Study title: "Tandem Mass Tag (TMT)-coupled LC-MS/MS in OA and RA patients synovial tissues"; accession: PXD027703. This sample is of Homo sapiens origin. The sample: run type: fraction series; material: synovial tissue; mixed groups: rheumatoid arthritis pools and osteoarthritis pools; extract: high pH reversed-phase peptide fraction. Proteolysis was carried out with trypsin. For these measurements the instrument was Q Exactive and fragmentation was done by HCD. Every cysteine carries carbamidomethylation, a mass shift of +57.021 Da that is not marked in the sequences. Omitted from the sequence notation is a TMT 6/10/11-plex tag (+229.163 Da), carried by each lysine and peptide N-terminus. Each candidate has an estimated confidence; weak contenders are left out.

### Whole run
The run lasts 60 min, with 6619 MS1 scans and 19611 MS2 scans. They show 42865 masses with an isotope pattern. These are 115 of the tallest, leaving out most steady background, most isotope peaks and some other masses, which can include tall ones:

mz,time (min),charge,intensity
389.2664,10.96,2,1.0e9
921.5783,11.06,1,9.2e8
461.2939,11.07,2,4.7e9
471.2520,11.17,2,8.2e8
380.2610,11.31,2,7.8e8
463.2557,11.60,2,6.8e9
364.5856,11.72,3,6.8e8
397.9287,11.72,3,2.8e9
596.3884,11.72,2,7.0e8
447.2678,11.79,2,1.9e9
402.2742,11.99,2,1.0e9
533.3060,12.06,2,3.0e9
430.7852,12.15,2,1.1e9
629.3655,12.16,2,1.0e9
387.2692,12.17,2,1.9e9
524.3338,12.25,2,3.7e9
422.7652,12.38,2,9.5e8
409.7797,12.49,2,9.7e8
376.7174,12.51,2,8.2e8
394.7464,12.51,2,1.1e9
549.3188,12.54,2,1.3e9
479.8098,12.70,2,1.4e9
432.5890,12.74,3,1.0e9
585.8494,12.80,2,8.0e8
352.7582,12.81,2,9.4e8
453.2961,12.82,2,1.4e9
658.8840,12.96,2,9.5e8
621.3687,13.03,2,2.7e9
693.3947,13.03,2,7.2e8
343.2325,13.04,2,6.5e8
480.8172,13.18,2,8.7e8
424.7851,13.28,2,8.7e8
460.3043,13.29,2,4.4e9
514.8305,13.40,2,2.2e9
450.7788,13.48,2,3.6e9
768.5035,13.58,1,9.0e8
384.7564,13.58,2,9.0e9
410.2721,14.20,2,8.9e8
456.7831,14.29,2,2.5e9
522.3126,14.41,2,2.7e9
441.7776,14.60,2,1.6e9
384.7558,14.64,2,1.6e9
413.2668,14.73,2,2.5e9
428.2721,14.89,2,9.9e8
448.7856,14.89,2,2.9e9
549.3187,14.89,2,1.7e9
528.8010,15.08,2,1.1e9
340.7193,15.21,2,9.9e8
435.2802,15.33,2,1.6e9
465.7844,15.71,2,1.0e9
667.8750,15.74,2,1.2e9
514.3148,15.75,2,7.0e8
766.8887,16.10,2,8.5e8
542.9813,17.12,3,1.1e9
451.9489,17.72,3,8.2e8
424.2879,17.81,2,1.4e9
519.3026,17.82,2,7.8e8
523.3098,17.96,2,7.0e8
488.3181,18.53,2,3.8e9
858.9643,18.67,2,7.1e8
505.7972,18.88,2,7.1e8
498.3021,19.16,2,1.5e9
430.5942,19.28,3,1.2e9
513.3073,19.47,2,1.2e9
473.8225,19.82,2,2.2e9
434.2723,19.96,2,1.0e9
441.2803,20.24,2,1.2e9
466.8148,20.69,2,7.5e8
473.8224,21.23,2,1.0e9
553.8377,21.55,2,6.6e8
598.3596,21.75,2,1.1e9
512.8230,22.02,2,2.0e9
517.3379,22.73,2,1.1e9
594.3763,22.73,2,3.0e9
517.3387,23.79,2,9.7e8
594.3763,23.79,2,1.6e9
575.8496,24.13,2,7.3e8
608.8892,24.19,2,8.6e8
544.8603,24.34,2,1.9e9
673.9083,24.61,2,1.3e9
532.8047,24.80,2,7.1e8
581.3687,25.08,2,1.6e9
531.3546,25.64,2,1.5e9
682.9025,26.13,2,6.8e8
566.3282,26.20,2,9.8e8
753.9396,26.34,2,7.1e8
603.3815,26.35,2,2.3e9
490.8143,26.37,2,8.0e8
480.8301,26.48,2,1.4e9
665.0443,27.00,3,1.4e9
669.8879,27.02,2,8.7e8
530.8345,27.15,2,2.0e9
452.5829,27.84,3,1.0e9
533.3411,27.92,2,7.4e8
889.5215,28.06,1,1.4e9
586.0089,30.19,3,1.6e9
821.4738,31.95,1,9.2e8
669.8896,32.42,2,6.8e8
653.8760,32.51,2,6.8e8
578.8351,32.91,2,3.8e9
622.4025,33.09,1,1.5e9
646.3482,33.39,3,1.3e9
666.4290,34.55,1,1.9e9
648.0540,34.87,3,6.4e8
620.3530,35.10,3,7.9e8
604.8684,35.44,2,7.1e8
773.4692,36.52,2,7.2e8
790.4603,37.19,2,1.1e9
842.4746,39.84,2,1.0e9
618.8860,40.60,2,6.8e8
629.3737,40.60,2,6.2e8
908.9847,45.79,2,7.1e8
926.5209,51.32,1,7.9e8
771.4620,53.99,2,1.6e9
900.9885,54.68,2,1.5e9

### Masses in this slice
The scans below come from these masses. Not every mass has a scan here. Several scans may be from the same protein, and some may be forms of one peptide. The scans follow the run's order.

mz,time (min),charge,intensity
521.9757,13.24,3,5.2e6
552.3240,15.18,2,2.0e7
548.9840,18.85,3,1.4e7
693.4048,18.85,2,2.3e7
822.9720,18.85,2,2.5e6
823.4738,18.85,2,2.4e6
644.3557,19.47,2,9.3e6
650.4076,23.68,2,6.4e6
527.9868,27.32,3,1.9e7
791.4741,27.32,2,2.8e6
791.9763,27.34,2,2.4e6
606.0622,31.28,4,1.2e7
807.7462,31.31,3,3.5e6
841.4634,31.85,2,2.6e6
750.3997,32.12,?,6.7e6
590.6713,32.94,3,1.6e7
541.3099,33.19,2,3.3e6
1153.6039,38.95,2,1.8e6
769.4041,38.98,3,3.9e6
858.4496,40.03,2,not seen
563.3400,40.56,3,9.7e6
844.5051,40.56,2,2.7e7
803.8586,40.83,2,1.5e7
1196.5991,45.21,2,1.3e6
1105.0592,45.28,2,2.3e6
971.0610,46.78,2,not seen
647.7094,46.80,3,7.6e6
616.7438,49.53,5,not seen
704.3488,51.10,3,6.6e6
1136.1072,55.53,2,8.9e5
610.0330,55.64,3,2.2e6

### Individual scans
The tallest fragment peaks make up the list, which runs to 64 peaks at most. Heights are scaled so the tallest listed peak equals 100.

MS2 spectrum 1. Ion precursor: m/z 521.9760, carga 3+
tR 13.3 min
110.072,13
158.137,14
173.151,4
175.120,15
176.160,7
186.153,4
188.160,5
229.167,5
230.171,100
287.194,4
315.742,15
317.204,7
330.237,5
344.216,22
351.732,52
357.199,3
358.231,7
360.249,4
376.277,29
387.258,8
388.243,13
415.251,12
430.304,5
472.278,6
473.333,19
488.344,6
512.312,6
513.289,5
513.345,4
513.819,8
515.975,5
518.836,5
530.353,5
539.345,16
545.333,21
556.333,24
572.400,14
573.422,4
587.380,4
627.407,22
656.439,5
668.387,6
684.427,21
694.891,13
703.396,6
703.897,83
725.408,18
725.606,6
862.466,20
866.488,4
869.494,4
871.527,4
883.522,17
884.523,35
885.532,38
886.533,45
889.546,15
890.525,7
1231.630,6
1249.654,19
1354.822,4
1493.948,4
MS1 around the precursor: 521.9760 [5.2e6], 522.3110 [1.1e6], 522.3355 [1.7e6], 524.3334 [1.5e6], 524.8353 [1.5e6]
Possible identities:
#1 KDHGEYK, probability 98%
Identified fragments:
376.277	y1
539.345	y2
668.387	y3
725.408	y4
862.466	y5
351.732	b2 2+
513.289	b5 2+
515.975	prec-H2O 3+
110.072	imm. H
230.171	intact tag

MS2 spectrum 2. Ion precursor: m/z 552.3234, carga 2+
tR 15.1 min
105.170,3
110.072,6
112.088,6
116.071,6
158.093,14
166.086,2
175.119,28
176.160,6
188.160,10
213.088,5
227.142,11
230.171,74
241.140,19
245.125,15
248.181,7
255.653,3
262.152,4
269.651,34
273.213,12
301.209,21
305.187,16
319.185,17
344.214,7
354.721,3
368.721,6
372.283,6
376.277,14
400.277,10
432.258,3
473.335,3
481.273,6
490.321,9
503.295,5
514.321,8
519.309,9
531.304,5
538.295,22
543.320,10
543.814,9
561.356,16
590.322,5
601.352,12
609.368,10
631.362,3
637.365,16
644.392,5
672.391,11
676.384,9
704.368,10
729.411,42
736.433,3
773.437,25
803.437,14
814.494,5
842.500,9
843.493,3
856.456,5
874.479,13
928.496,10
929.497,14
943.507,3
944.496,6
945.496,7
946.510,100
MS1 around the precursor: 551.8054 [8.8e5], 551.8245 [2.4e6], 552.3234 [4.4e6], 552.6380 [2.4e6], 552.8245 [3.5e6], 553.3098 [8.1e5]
Possible identities:
#1 AVNSAGISR, probability 99%
Identified fragments:
175.119	y1
262.152	y2
432.258	y4
503.295	y5
590.322	y6
704.368	y7
803.437	y8
301.209	b1
400.277	b2
514.321	b3
601.352	b4
672.391	b5
729.411	b6
842.500	b7
158.093	y1-NH3
245.125	y2-NH3
273.213	a1
372.283	a2
644.392	a5
543.320	prec-H2O 2+
543.814	prec-NH3 2+
112.088	imm. R-NH3
230.171	intact tag

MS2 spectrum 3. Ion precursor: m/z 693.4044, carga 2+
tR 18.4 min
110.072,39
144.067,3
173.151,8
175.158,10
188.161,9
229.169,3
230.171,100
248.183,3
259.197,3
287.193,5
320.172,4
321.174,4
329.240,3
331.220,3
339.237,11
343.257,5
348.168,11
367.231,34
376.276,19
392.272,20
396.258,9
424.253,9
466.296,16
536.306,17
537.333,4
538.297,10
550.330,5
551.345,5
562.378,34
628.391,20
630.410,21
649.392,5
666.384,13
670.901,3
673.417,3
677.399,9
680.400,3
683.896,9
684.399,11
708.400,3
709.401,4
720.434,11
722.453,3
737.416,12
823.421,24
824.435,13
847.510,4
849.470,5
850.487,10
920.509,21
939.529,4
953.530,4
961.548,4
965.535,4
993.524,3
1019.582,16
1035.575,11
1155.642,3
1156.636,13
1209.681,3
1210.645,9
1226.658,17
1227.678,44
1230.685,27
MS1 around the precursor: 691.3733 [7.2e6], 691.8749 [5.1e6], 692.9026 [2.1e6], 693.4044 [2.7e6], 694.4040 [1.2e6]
Possible identities:
#1 HVAEAICK, probability 99%
Identified fragments:
376.276	y1
536.306	y2
649.392	y3
720.434	y4
849.470	y5
920.509	y6
1019.582	y7
367.231	b1
466.296	b2
537.333	b3
666.384	b4
737.416	b5
850.487	b6
339.237	a1
684.399	prec-H2O 2+
110.072	imm. H
230.171	intact tag

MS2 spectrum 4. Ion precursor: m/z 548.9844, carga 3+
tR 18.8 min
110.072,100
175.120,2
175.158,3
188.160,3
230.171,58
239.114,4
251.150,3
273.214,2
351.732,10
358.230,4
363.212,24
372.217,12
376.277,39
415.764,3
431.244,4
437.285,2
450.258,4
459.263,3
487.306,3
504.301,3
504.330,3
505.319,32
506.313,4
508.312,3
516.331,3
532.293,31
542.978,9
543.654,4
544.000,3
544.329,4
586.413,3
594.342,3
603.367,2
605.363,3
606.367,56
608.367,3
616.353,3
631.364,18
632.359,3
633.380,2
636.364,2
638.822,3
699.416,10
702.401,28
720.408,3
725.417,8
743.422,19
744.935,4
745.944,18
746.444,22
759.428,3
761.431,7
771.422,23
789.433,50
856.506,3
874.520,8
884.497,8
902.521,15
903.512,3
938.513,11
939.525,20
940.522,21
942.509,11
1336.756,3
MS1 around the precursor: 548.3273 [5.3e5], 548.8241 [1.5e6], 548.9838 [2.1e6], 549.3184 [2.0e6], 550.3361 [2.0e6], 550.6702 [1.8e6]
Possible identities:
#1 SNTVASLHTEK, probability 99%
Identified fragments:
376.277	y1
505.319	y2
606.367	y3
743.422	y4
372.217	y4 2+
856.506	y5
431.244	b2
532.293	b3
631.364	b4
702.401	b5
789.433	b6
902.521	b7
487.306	y2-H2O
725.417	y4-H2O
363.212	y4-H2O 2+
771.422	b6-H2O
884.497	b7-H2O
504.301	a3
603.367	a4
761.431	a6
874.520	a7
542.978	prec-H2O 3+
239.114	internal-HT
251.150	internal-LH
110.072	imm. H
230.171	intact tag

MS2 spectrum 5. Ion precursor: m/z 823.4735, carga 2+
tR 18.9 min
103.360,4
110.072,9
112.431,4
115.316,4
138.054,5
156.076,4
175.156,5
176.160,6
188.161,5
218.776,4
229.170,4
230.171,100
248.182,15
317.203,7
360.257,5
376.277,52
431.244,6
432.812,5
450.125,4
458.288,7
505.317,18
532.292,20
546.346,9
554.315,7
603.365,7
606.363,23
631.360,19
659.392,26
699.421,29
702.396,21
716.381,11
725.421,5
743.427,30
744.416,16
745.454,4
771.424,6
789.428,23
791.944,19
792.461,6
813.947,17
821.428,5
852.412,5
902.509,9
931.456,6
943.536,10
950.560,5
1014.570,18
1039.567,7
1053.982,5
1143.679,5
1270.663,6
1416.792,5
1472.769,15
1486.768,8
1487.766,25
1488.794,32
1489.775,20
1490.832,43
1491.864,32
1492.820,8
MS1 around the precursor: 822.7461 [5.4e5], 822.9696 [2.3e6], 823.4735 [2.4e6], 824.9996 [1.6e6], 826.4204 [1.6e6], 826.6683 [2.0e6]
Possible identities:
#1 SNTVASLHTEK with an M+1 precursor, probability 99%
Identified fragments:
376.277	y1
505.317	y2
606.363	y3
743.427	y4
943.536	y6
1014.570	y7
317.203	b1
431.244	b2
532.292	b3
631.360	b4
702.396	b5
789.428	b6
902.509	b7
1039.567	b8
725.421	y4-H2O
771.424	b6-H2O
603.365	a4
110.072	imm. H
230.171	intact tag

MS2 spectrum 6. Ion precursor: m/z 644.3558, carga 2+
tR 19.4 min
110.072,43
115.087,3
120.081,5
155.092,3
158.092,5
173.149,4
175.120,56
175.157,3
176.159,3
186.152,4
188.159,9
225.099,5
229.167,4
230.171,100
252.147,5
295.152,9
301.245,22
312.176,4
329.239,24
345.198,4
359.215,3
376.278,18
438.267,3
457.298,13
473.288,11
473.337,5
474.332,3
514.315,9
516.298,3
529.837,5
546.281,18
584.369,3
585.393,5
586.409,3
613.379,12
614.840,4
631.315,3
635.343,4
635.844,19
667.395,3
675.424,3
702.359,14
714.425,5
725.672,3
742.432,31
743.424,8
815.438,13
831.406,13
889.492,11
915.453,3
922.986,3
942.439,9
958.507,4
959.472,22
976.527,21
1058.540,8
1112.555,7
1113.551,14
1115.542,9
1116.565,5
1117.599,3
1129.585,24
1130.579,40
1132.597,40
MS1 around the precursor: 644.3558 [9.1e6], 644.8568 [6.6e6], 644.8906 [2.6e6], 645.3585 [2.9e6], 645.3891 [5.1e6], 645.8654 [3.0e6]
Possible identities:
#1 VQGVEFSHR, probability 99%
Identified fragments:
175.120	y1
312.176	y2
546.281	y4
831.406	y7
959.472	y8
329.239	b1
457.298	b2
514.315	b3
613.379	b4
742.432	b5
889.492	b6
976.527	b7
158.092	y1-NH3
295.152	y2-NH3
942.439	y8-NH3
958.507	b7-H2O
301.245	a1
585.393	a4
635.343	prec-H2O 2+
635.844	prec-NH3 2+
225.099	internal-SH
110.072	imm. H
120.081	imm. F
230.171	intact tag

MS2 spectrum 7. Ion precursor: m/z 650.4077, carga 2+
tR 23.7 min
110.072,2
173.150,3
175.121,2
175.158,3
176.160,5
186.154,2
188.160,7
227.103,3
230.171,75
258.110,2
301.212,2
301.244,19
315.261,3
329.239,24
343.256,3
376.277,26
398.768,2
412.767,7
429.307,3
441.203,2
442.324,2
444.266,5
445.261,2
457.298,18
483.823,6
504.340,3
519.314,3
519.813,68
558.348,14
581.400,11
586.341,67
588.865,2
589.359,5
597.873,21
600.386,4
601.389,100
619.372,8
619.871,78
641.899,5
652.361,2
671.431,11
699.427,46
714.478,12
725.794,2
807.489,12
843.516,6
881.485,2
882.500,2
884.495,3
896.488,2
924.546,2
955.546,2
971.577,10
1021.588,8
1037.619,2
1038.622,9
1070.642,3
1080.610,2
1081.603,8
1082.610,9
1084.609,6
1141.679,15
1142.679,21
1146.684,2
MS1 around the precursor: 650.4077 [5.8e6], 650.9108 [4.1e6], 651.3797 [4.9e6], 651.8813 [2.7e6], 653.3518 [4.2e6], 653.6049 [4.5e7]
Possible identities:
#1 VQEIPQK, probability 99%
Identified fragments:
376.277	y1
504.340	y2
601.389	y3
714.478	y4
843.516	y5
971.577	y6
329.239	b1
457.298	b2
586.341	b3
699.427	b4
924.546	b6
301.244	a1
429.307	a2
558.348	a3
671.431	a4
641.899	prec-NH3 2+
258.110	internal-QE
230.171	intact tag

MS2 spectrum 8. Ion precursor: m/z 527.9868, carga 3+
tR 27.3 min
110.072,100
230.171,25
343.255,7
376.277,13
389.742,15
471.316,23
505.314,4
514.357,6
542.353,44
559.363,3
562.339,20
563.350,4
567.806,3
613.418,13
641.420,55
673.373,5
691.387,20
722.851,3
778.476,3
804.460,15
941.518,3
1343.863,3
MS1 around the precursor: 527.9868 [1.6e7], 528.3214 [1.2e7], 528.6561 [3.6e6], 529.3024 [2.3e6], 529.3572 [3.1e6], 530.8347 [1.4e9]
Possible identities:
#1 LQAVHLEGEK, probability 99%
Identified fragments:
376.277	y1
505.314	y2
562.339	y3
691.387	y4
804.460	y5
941.518	y6
343.255	b1
471.316	b2
542.353	b3
641.420	b4
778.476	b5
389.742	b5 2+
673.373	y4-H2O
514.357	a3
110.072	imm. H
230.171	intact tag

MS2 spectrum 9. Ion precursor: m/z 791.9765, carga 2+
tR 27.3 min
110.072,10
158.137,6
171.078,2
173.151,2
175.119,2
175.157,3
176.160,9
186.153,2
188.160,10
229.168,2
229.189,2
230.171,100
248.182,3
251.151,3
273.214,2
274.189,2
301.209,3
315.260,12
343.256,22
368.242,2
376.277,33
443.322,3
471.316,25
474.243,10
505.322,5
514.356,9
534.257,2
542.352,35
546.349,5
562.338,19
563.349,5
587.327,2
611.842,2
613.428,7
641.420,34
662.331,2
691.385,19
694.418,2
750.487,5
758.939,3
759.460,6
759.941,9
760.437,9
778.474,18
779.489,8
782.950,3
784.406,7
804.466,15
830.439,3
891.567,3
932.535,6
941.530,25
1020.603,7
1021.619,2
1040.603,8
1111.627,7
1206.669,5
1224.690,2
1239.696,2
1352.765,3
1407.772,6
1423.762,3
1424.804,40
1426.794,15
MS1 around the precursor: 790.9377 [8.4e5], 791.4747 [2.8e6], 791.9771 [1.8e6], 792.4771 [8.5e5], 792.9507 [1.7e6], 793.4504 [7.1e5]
Possible identities:
#1 LQAVHLEGEK with an M+1 precursor, probability 99%
Identified fragments:
376.277	y1
505.322	y2
562.338	y3
691.385	y4
804.466	y5
941.530	y6
1040.603	y7
1111.627	y8
1239.696	y9
343.256	b1
471.316	b2
542.352	b3
641.420	b4
778.474	b5
891.567	b6
1020.603	b7
1206.669	b9
611.842	y9-NH3 2+
315.260	a1
443.322	a2
514.356	a3
613.428	a4
750.487	a5
782.950	prec-NH3 2+
251.151	internal-HL
110.072	imm. H
230.171	intact tag

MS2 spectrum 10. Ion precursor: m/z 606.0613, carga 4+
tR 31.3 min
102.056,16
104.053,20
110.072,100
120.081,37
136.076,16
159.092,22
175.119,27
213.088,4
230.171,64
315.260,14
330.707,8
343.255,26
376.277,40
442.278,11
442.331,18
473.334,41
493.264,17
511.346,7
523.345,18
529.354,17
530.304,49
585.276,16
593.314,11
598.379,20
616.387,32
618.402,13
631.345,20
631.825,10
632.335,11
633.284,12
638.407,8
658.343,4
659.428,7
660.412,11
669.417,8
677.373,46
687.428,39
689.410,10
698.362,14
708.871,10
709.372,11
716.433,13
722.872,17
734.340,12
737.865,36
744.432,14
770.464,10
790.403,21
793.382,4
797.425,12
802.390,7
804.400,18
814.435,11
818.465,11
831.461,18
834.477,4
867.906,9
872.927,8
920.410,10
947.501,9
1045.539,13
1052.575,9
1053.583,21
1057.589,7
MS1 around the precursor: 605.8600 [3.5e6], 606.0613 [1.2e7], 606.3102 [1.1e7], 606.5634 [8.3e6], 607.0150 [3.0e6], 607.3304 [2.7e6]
Possible identities:
#1 IVSSAMEPDREYHFGQAVR, probability 99%
Identified fragments:
175.119	y1
530.304	y5
677.373	y6
814.435	y7
631.825	y10 2+
737.865	y12 2+
802.390	y13 2+
867.906	y14 2+
343.255	b1
529.354	b3
616.387	b4
687.428	b5
818.465	b6
947.501	b7
658.343	b10 2+
722.872	b11 2+
804.400	b12 2+
872.927	b13 2+
793.382	y13-H2O 2+
511.346	b3-H2O
598.379	b4-H2O
669.417	b5-H2O
315.260	a1
659.428	a5
213.088	internal-PD
102.056	imm. E
104.053	imm. M
110.072	imm. H
120.081	imm. F
136.076	imm. Y
230.171	intact tag
Likely co-fragmented peptide: DCGATWVVLGHSER (3+), giving y5 585.276, b4 633.284, y6 698.362, b5 734.340, y7 797.425, b6 920.410

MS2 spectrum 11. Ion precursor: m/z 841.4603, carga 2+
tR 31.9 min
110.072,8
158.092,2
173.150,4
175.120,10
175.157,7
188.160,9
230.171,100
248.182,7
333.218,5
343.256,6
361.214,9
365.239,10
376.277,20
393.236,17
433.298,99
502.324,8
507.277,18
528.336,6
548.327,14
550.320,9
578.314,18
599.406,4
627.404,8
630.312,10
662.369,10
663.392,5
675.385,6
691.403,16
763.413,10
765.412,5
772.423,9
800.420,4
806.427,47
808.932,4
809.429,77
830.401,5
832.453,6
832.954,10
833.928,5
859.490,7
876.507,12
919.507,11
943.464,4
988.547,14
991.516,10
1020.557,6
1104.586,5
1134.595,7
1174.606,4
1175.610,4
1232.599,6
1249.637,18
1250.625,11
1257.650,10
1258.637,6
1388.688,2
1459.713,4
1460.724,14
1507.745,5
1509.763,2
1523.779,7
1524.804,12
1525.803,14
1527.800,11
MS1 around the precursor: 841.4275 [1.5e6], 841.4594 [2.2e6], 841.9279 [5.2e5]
Possible identities:
#1 YNALDLTNN[Deamidated]GK, probability 99%
Identified fragments:
376.277	y1
433.298	y2
548.327	y3
662.369	y4
763.413	y5
876.507	y6
991.516	y7
393.236	b1
507.277	b2
578.314	b3
691.403	b4
806.427	b5
919.507	b6
1020.557	b7
1134.595	b8
1249.637	b9
1232.599	b9-NH3
365.239	a1
550.320	a3
832.453	prec-H2O 2+
832.954	prec-NH3 2+
230.171	intact tag

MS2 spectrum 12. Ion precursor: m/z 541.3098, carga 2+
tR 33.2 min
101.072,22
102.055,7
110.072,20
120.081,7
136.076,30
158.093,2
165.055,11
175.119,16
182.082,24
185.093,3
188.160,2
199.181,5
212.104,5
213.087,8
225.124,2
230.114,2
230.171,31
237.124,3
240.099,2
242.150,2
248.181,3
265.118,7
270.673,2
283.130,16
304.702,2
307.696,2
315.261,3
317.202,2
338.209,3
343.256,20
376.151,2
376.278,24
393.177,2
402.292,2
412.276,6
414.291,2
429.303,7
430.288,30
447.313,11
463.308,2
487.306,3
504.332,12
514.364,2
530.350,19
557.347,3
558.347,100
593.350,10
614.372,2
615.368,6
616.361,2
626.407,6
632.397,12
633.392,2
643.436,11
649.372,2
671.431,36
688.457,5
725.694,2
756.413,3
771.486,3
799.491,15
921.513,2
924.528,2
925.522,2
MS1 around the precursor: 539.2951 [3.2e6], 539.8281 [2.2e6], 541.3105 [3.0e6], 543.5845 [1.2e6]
Possible identities:
#1 LSQLQTY, probability 99%
Identified fragments:
182.082	y1
283.130	y2
343.256	b1
430.288	b2
558.347	b3
671.431	b4
799.491	b5
265.118	y2-H2O
393.177	y3-H2O
412.276	b2-H2O
315.261	a1
402.292	a2
530.350	a3
643.436	a4
212.104	internal-QT-H2O
230.114	internal-QT
242.150	internal-QL
101.072	imm. Q
136.076	imm. Y
230.171	intact tag

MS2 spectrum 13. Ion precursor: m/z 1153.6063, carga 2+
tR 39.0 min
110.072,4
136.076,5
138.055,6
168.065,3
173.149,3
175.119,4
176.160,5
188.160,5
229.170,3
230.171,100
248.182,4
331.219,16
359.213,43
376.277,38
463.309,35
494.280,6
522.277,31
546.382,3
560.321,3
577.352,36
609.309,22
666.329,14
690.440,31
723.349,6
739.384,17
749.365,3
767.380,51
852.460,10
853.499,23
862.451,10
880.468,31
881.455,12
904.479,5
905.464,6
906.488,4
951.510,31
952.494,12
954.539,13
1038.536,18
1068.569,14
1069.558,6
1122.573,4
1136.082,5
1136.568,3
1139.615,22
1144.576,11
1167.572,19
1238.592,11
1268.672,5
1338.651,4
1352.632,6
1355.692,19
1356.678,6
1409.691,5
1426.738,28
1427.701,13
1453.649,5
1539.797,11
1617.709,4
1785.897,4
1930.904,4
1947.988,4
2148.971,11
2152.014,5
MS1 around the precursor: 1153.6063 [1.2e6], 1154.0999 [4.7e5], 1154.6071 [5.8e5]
Possible identities:
#1 EYSGTIASEANTYLNSK, probability 99%
Identified fragments:
376.277	y1
463.309	y2
577.352	y3
690.440	y4
853.499	y5
954.539	y6
1068.569	y7
1139.615	y8
1268.672	y9
1355.692	y10
1426.738	y11
1539.797	y12
1947.988	y16
359.213	b1
522.277	b2
609.309	b3
666.329	b4
767.380	b5
880.468	b6
951.510	b7
1038.536	b8
1167.572	b9
1238.592	b10
1352.632	b11
1930.904	b16
560.321	y3-NH3
1338.651	y10-NH3
1409.691	y11-NH3
749.365	b5-H2O
862.451	b6-H2O
331.219	a1
494.280	a2
739.384	a5
1144.576	prec-H2O 2+
136.076	imm. Y
230.171	intact tag

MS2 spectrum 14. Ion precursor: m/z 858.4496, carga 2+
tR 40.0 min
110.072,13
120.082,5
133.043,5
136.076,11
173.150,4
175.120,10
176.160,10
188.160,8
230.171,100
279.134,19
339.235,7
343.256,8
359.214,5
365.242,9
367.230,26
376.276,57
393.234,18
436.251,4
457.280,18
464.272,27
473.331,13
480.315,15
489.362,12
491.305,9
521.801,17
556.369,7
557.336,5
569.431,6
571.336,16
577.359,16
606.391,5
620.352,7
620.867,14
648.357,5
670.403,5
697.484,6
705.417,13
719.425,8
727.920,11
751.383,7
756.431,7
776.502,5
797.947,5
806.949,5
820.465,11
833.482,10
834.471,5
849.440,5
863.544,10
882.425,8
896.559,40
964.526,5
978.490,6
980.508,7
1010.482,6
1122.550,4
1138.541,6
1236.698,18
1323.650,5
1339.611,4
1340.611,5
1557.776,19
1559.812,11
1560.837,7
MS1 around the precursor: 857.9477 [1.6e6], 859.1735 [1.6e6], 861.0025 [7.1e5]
Possible identities:
#1 YAIQQMMEDK with an M+1 precursor, probability 99%
Identified fragments:
376.276	y1
491.305	y2
620.352	y3
751.383	y4
882.425	y5
1010.482	y6
1138.541	y7
393.234	b1
464.272	b2
577.359	b3
705.417	b4
833.482	b5
964.526	b6
1339.611	b9
365.242	a1
849.440	prec-NH3 2+
136.076	imm. Y
230.171	intact tag
1340.611	b9 13C

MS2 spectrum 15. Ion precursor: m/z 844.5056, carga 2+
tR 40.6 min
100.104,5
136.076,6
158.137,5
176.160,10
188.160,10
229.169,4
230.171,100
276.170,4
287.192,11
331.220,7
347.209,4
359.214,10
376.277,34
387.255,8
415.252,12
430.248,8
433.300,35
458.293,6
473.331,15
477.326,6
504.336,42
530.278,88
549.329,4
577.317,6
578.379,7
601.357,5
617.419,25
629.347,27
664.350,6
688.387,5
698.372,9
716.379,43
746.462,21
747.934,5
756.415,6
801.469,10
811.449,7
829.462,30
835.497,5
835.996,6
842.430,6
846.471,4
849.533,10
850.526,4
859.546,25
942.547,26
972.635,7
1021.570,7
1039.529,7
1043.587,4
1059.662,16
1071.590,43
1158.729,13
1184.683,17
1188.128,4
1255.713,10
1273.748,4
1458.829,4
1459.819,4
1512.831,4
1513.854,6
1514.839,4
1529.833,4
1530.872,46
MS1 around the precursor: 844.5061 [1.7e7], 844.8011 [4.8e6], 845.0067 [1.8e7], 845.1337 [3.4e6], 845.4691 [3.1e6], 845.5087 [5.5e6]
Possible identities:
#1 GQDVSILEIAGK, probability 99%
Identified fragments:
376.277	y1
433.300	y2
504.336	y3
617.419	y4
746.462	y5
859.546	y6
972.635	y7
1059.662	y8
1158.729	y9
1273.748	y10
287.192	b1
415.252	b2
530.278	b3
629.347	b4
716.379	b5
829.462	b6
942.547	b7
1071.590	b8
1184.683	b9
1255.713	b10
698.372	b5-H2O
811.449	b6-H2O
387.255	a2
688.387	a5
801.469	a6
835.497	prec-H2O 2+
835.996	prec-NH3 2+
230.171	intact tag

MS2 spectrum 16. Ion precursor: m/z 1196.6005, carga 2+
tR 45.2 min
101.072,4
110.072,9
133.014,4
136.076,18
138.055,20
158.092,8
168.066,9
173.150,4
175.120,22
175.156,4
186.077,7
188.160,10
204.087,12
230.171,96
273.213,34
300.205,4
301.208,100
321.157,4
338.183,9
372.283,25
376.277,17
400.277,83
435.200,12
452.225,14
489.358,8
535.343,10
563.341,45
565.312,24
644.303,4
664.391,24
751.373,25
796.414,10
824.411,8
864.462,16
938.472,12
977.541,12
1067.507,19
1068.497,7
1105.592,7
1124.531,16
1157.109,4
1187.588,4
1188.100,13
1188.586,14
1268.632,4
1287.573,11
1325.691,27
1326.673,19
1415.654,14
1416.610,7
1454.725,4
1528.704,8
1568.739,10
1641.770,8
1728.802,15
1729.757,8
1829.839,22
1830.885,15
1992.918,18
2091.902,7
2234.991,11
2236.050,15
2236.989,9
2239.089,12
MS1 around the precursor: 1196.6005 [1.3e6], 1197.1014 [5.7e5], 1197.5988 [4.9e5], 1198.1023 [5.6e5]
Possible identities:
#1 AVYTCNEGYQLLGEINYR, probability 99%
Identified fragments:
175.120	y1
338.183	y2
452.225	y3
565.312	y4
751.373	y6
864.462	y7
977.541	y8
1105.592	y9
1325.691	y11
1454.725	y12
1728.802	y14
1829.839	y15
1992.918	y16
301.208	b1
400.277	b2
563.341	b3
664.391	b4
824.411	b5
938.472	b6
1067.507	b7
1124.531	b8
1287.573	b9
1415.654	b10
158.092	y1-NH3
321.157	y2-NH3
435.200	y3-NH3
273.213	a1
372.283	a2
535.343	a3
1187.588	prec-H2O 2+
1188.100	prec-NH3 2+
101.072	imm. Q
136.076	imm. Y
230.171	intact tag

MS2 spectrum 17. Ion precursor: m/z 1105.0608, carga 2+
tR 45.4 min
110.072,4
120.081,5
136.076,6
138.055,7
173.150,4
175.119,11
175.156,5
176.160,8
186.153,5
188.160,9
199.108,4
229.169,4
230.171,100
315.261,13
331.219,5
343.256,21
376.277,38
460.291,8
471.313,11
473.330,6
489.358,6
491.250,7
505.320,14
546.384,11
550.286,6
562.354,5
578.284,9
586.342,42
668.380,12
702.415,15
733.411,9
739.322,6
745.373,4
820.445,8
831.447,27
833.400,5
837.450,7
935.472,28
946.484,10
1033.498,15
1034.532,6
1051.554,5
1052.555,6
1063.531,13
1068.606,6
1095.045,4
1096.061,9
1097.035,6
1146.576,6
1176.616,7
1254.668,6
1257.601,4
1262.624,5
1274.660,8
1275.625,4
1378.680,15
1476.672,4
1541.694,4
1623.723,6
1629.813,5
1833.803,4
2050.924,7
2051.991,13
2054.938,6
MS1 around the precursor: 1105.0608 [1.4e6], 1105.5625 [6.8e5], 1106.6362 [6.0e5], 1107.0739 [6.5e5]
Possible identities:
#1 LQDFSDQLSDYYEK, probability 99%
Identified fragments:
376.277	y1
505.320	y2
668.380	y3
831.447	y4
946.484	y5
1033.498	y6
1274.660	y8
343.256	b1
471.313	b2
586.342	b3
733.411	b4
820.445	b5
935.472	b6
1063.531	b7
1176.616	b8
1378.680	b10
315.261	a1
1096.061	prec-H2O 2+
120.081	imm. F
136.076	imm. Y
230.171	intact tag

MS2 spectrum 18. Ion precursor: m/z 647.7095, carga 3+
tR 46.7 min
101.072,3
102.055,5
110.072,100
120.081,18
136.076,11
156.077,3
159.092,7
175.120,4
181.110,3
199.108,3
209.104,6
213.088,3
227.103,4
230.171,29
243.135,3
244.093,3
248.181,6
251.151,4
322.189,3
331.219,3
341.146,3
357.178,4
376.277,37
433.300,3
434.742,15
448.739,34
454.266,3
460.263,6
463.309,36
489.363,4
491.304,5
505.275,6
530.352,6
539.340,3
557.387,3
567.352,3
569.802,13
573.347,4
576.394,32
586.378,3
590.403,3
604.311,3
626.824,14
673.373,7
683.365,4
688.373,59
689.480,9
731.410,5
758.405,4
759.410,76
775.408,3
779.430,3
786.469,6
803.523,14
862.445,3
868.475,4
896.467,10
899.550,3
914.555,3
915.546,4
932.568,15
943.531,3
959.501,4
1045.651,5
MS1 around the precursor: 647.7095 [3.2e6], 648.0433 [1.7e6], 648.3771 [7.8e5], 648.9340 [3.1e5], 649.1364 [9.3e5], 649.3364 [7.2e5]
Possible identities:
#1 TELDAHLENLLSK, probability 99%
Identified fragments:
376.277	y1
463.309	y2
576.394	y3
689.480	y4
803.523	y5
932.568	y6
1045.651	y7
331.219	b1
460.263	b2
573.347	b3
688.373	b4
759.410	b5
896.467	b6
448.739	b6 2+
569.802	b8 2+
626.824	b9 2+
683.365	b10 2+
914.555	y6-H2O
915.546	y6-NH3
868.475	a6
181.110	internal-AH-CO
209.104	internal-AH
243.135	internal-EL
244.093	internal-EN
251.151	internal-HL
322.189	internal-AHL
357.178	internal-LEN
102.055	imm. E
110.072	imm. H
230.171	intact tag

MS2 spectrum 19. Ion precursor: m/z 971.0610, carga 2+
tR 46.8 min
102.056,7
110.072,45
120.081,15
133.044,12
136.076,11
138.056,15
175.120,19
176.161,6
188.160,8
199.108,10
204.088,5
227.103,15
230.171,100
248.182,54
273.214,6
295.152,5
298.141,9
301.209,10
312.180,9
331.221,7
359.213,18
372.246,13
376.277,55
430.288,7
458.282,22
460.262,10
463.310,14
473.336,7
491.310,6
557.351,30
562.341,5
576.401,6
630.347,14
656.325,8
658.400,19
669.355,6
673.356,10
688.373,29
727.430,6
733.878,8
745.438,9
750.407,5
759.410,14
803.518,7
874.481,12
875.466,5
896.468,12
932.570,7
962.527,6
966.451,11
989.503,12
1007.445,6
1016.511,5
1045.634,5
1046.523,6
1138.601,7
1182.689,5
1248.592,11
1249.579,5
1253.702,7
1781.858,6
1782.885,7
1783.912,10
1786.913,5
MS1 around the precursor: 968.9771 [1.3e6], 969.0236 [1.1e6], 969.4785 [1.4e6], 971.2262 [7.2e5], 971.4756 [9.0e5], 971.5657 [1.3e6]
Same neutral mass as scan 18, in a different charge state and at about the same time. The peaks in common include scan 18's b5, b6, y1, y2, y3, y5, y6 and y7.
Possible identities:
#1 TELDAHLENLLSK, probability 99%
Identified fragments:
376.277	y1
463.310	y2
576.401	y3
803.518	y5
932.570	y6
1045.634	y7
1182.689	y8
331.221	b1
460.262	b2
688.373	b4
759.410	b5
896.468	b6
1138.601	b8
962.527	prec-NH3 2+
102.056	imm. E
110.072	imm. H
230.171	intact tag

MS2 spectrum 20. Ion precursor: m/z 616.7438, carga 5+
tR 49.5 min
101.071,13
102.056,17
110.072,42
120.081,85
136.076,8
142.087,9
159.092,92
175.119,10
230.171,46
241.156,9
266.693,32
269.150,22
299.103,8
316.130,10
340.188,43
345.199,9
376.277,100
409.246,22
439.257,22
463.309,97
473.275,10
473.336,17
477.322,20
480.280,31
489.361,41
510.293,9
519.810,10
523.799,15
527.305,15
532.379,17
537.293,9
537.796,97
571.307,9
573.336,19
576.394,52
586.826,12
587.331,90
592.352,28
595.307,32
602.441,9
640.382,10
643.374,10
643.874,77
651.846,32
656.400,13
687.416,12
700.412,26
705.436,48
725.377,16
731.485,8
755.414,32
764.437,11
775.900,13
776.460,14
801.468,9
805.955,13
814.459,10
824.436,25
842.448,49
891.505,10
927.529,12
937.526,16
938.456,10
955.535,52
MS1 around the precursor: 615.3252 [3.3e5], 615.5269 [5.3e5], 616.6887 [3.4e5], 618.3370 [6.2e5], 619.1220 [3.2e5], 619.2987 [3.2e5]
Possible identities:
#1 DKDQEVLLQTFLDDASPGDKR with an M+2 precursor, probability 99%
Identified fragments:
175.119	y1
532.379	y2
266.693	y2 2+
480.280	y7 2+
595.307	y9 2+
651.846	y10 2+
725.377	y11 2+
775.900	y12 2+
345.199	b1
409.246	b3 2+
473.275	b4 2+
537.796	b5 2+
587.331	b6 2+
643.874	b7 2+
700.412	b8 2+
764.437	b9 2+
927.529	b4-H2O
805.955	b10-H2O 2+
101.071	imm. Q
102.056	imm. E
120.081	imm. F
230.171	intact tag

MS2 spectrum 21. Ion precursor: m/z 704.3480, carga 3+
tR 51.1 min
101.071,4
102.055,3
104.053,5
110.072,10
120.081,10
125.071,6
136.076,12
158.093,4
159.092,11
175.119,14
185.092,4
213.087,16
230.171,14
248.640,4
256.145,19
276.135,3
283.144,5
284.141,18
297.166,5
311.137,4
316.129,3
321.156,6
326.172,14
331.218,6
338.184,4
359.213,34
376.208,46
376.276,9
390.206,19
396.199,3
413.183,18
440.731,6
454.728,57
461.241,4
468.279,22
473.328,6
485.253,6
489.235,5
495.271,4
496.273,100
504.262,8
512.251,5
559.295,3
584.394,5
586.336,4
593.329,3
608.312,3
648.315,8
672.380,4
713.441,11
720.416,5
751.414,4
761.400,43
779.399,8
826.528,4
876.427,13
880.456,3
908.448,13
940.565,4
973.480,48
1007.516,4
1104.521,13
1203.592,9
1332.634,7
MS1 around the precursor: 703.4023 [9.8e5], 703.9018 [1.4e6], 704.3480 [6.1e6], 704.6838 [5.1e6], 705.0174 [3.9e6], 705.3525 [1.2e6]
Possible identities:
#1 EHPWEVMPDLYFYR, probability 99%
Identified fragments:
175.119	y1
338.184	y2
485.253	y3
648.315	y4
761.400	y5
876.427	y6
973.480	y7
1104.521	y8
1203.592	y9
1332.634	y10
359.213	b1
496.273	b2
248.640	b2 2+
593.329	b3
297.166	b3 2+
779.399	b4
390.206	b4 2+
908.448	b5
454.728	b5 2+
1007.516	b6
504.262	b6 2+
158.093	y1-NH3
321.156	y2-NH3
331.218	a1
468.279	a2
751.414	a4
880.456	a5
185.092	internal-PD-CO
213.087	internal-PD
256.145	internal-PW-CO
283.144	internal-YF-CO
284.141	internal-PW
311.137	internal-YF
316.129	internal-WE
326.172	internal-PDL
413.183	internal-PWE
489.235	internal-PDLY
512.251	internal-PWEV
102.055	imm. E
104.053	imm. M
110.072	imm. H
120.081	imm. F
136.076	imm. Y
159.092	imm. W
230.171	intact tag

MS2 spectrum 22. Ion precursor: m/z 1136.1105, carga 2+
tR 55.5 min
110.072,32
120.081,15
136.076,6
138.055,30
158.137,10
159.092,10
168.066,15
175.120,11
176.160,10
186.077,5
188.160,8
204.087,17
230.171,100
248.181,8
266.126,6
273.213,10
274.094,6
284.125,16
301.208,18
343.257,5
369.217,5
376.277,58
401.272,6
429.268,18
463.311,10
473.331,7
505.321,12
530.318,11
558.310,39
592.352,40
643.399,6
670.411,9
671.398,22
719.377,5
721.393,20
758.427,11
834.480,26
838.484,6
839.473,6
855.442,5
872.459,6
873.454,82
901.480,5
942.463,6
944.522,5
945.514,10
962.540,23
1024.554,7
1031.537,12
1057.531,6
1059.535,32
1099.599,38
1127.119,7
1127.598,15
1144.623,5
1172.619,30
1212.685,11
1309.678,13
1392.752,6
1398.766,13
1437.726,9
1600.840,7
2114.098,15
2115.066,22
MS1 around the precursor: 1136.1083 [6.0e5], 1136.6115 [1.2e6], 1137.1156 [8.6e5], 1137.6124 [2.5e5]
Possible identities:
#1 AQELSDWIHQLESEK, probability 99%
Identified fragments:
376.277	y1
505.321	y2
592.352	y3
721.393	y4
834.480	y5
962.540	y6
1099.599	y7
1212.685	y8
1398.766	y9
301.208	b1
429.268	b2
558.310	b3
671.398	b4
758.427	b5
873.454	b6
1059.535	b7
1172.619	b8
1309.678	b9
1437.726	b10
719.377	b10 2+
944.522	y6-H2O
945.514	y6-NH3
855.442	b6-H2O
273.213	a1
401.272	a2
530.318	a3
643.399	a4
1031.537	a7
1144.623	a8
1127.598	prec-NH3 2+
266.126	internal-HQ
110.072	imm. H
159.092	imm. W
230.171	intact tag

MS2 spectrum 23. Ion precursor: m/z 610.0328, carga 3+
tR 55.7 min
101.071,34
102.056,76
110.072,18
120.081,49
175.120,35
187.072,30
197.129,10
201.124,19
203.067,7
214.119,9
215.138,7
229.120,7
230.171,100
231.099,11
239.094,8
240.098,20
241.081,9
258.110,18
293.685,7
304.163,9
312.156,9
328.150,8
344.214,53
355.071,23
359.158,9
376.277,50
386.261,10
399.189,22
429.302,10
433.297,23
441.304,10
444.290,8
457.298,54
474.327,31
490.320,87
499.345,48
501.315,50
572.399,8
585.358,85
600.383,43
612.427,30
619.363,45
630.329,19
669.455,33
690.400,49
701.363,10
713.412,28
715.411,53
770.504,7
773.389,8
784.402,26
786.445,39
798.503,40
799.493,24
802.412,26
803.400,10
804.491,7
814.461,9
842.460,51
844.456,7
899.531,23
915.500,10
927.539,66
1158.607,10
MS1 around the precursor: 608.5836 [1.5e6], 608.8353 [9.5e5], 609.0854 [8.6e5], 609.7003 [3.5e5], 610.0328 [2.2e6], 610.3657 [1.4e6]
Possible identities:
#1 VGILGEELADVGGVLR with an M+2 precursor, probability 90%
Identified fragments:
175.120	y1
444.290	y4
501.315	y5
600.383	y6
715.411	y7
786.445	y8
899.531	y9
386.261	b2
499.345	b3
612.427	b4
669.455	b5
798.503	b6
927.539	b7
214.119	internal-VGG
102.056	imm. E
230.171	intact tag

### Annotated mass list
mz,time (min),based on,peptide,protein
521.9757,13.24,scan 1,KDHGEYK,MYOM2
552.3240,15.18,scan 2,AVNSAGISR,MYOM2
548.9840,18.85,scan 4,SNTVASLHTEK,APOB
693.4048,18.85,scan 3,HVAEAICK,APOB
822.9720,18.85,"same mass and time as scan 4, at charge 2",SNTVASLHTEK,APOB
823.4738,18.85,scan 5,SNTVASLHTEK with an M+1 precursor,APOB
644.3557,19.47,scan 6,VQGVEFSHR,APOB
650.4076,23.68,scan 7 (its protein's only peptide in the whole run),VQEIPQK,GMDS (rests on one peptide)
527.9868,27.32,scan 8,LQAVHLEGEK,MYOM2
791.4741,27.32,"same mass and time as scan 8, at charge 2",LQAVHLEGEK,MYOM2
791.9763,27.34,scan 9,LQAVHLEGEK with an M+1 precursor,MYOM2
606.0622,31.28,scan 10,IVSSAMEPDREYHFGQAVR,CFH
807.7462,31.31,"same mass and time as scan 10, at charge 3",IVSSAMEPDREYHFGQAVR,CFH
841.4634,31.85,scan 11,YNALDLTNN[Deamidated]GK,APOB
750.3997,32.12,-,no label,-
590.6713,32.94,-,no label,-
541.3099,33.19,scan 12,LSQLQTY,APOB
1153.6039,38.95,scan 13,EYSGTIASEANTYLNSK,APOB
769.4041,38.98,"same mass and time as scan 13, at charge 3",EYSGTIASEANTYLNSK,APOB
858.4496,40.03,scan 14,YAIQQMMEDK with an M+1 precursor,MYOM2
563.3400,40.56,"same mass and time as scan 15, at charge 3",GQDVSILEIAGK,MYOM2
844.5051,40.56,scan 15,GQDVSILEIAGK,MYOM2
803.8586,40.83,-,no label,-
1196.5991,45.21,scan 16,AVYTCNEGYQLLGEINYR,CFH
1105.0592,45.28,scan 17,LQDFSDQLSDYYEK,APOB
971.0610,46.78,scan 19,TELDAHLENLLSK,SH3GLB1
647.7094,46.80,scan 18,TELDAHLENLLSK,SH3GLB1
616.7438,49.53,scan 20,DKDQEVLLQTFLDDASPGDKR with an M+2 precursor,APOB
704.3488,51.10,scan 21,EHPWEVMPDLYFYR,RPSA2 (or a close relative)
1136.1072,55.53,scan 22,AQELSDWIHQLESEK,TNNT1
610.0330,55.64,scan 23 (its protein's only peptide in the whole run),VGILGEELADVGGVLR with an M+2 precursor,SCARA5 (rests on one peptide)

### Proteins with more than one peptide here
- Scans 1, 2, 8, 9, 14 and 15: 5 peptides of Myomesin-2 (MYOM2, P54296). These scans cover residues 129-138, 459-467, 486-495, 1193-1199 and 1207-1218 of its 1465 residues.
- Scans 3, 4, 5, 6, 11, 12, 13, 17 and 20: 8 peptides of Apolipoprotein B-100 (APOB, P04114). These scans cover residues 255-262, 538-558, 1803-1813, 1859-1867, 2171-2177, 2854-2864, 3508-3524 and 4499-4512 of its 4563 residues.
- Scans 10 and 16: 2 peptides of Complement factor H (CFH, P08603). These scans cover residues 110-127 and 157-175 of its 1231 residues.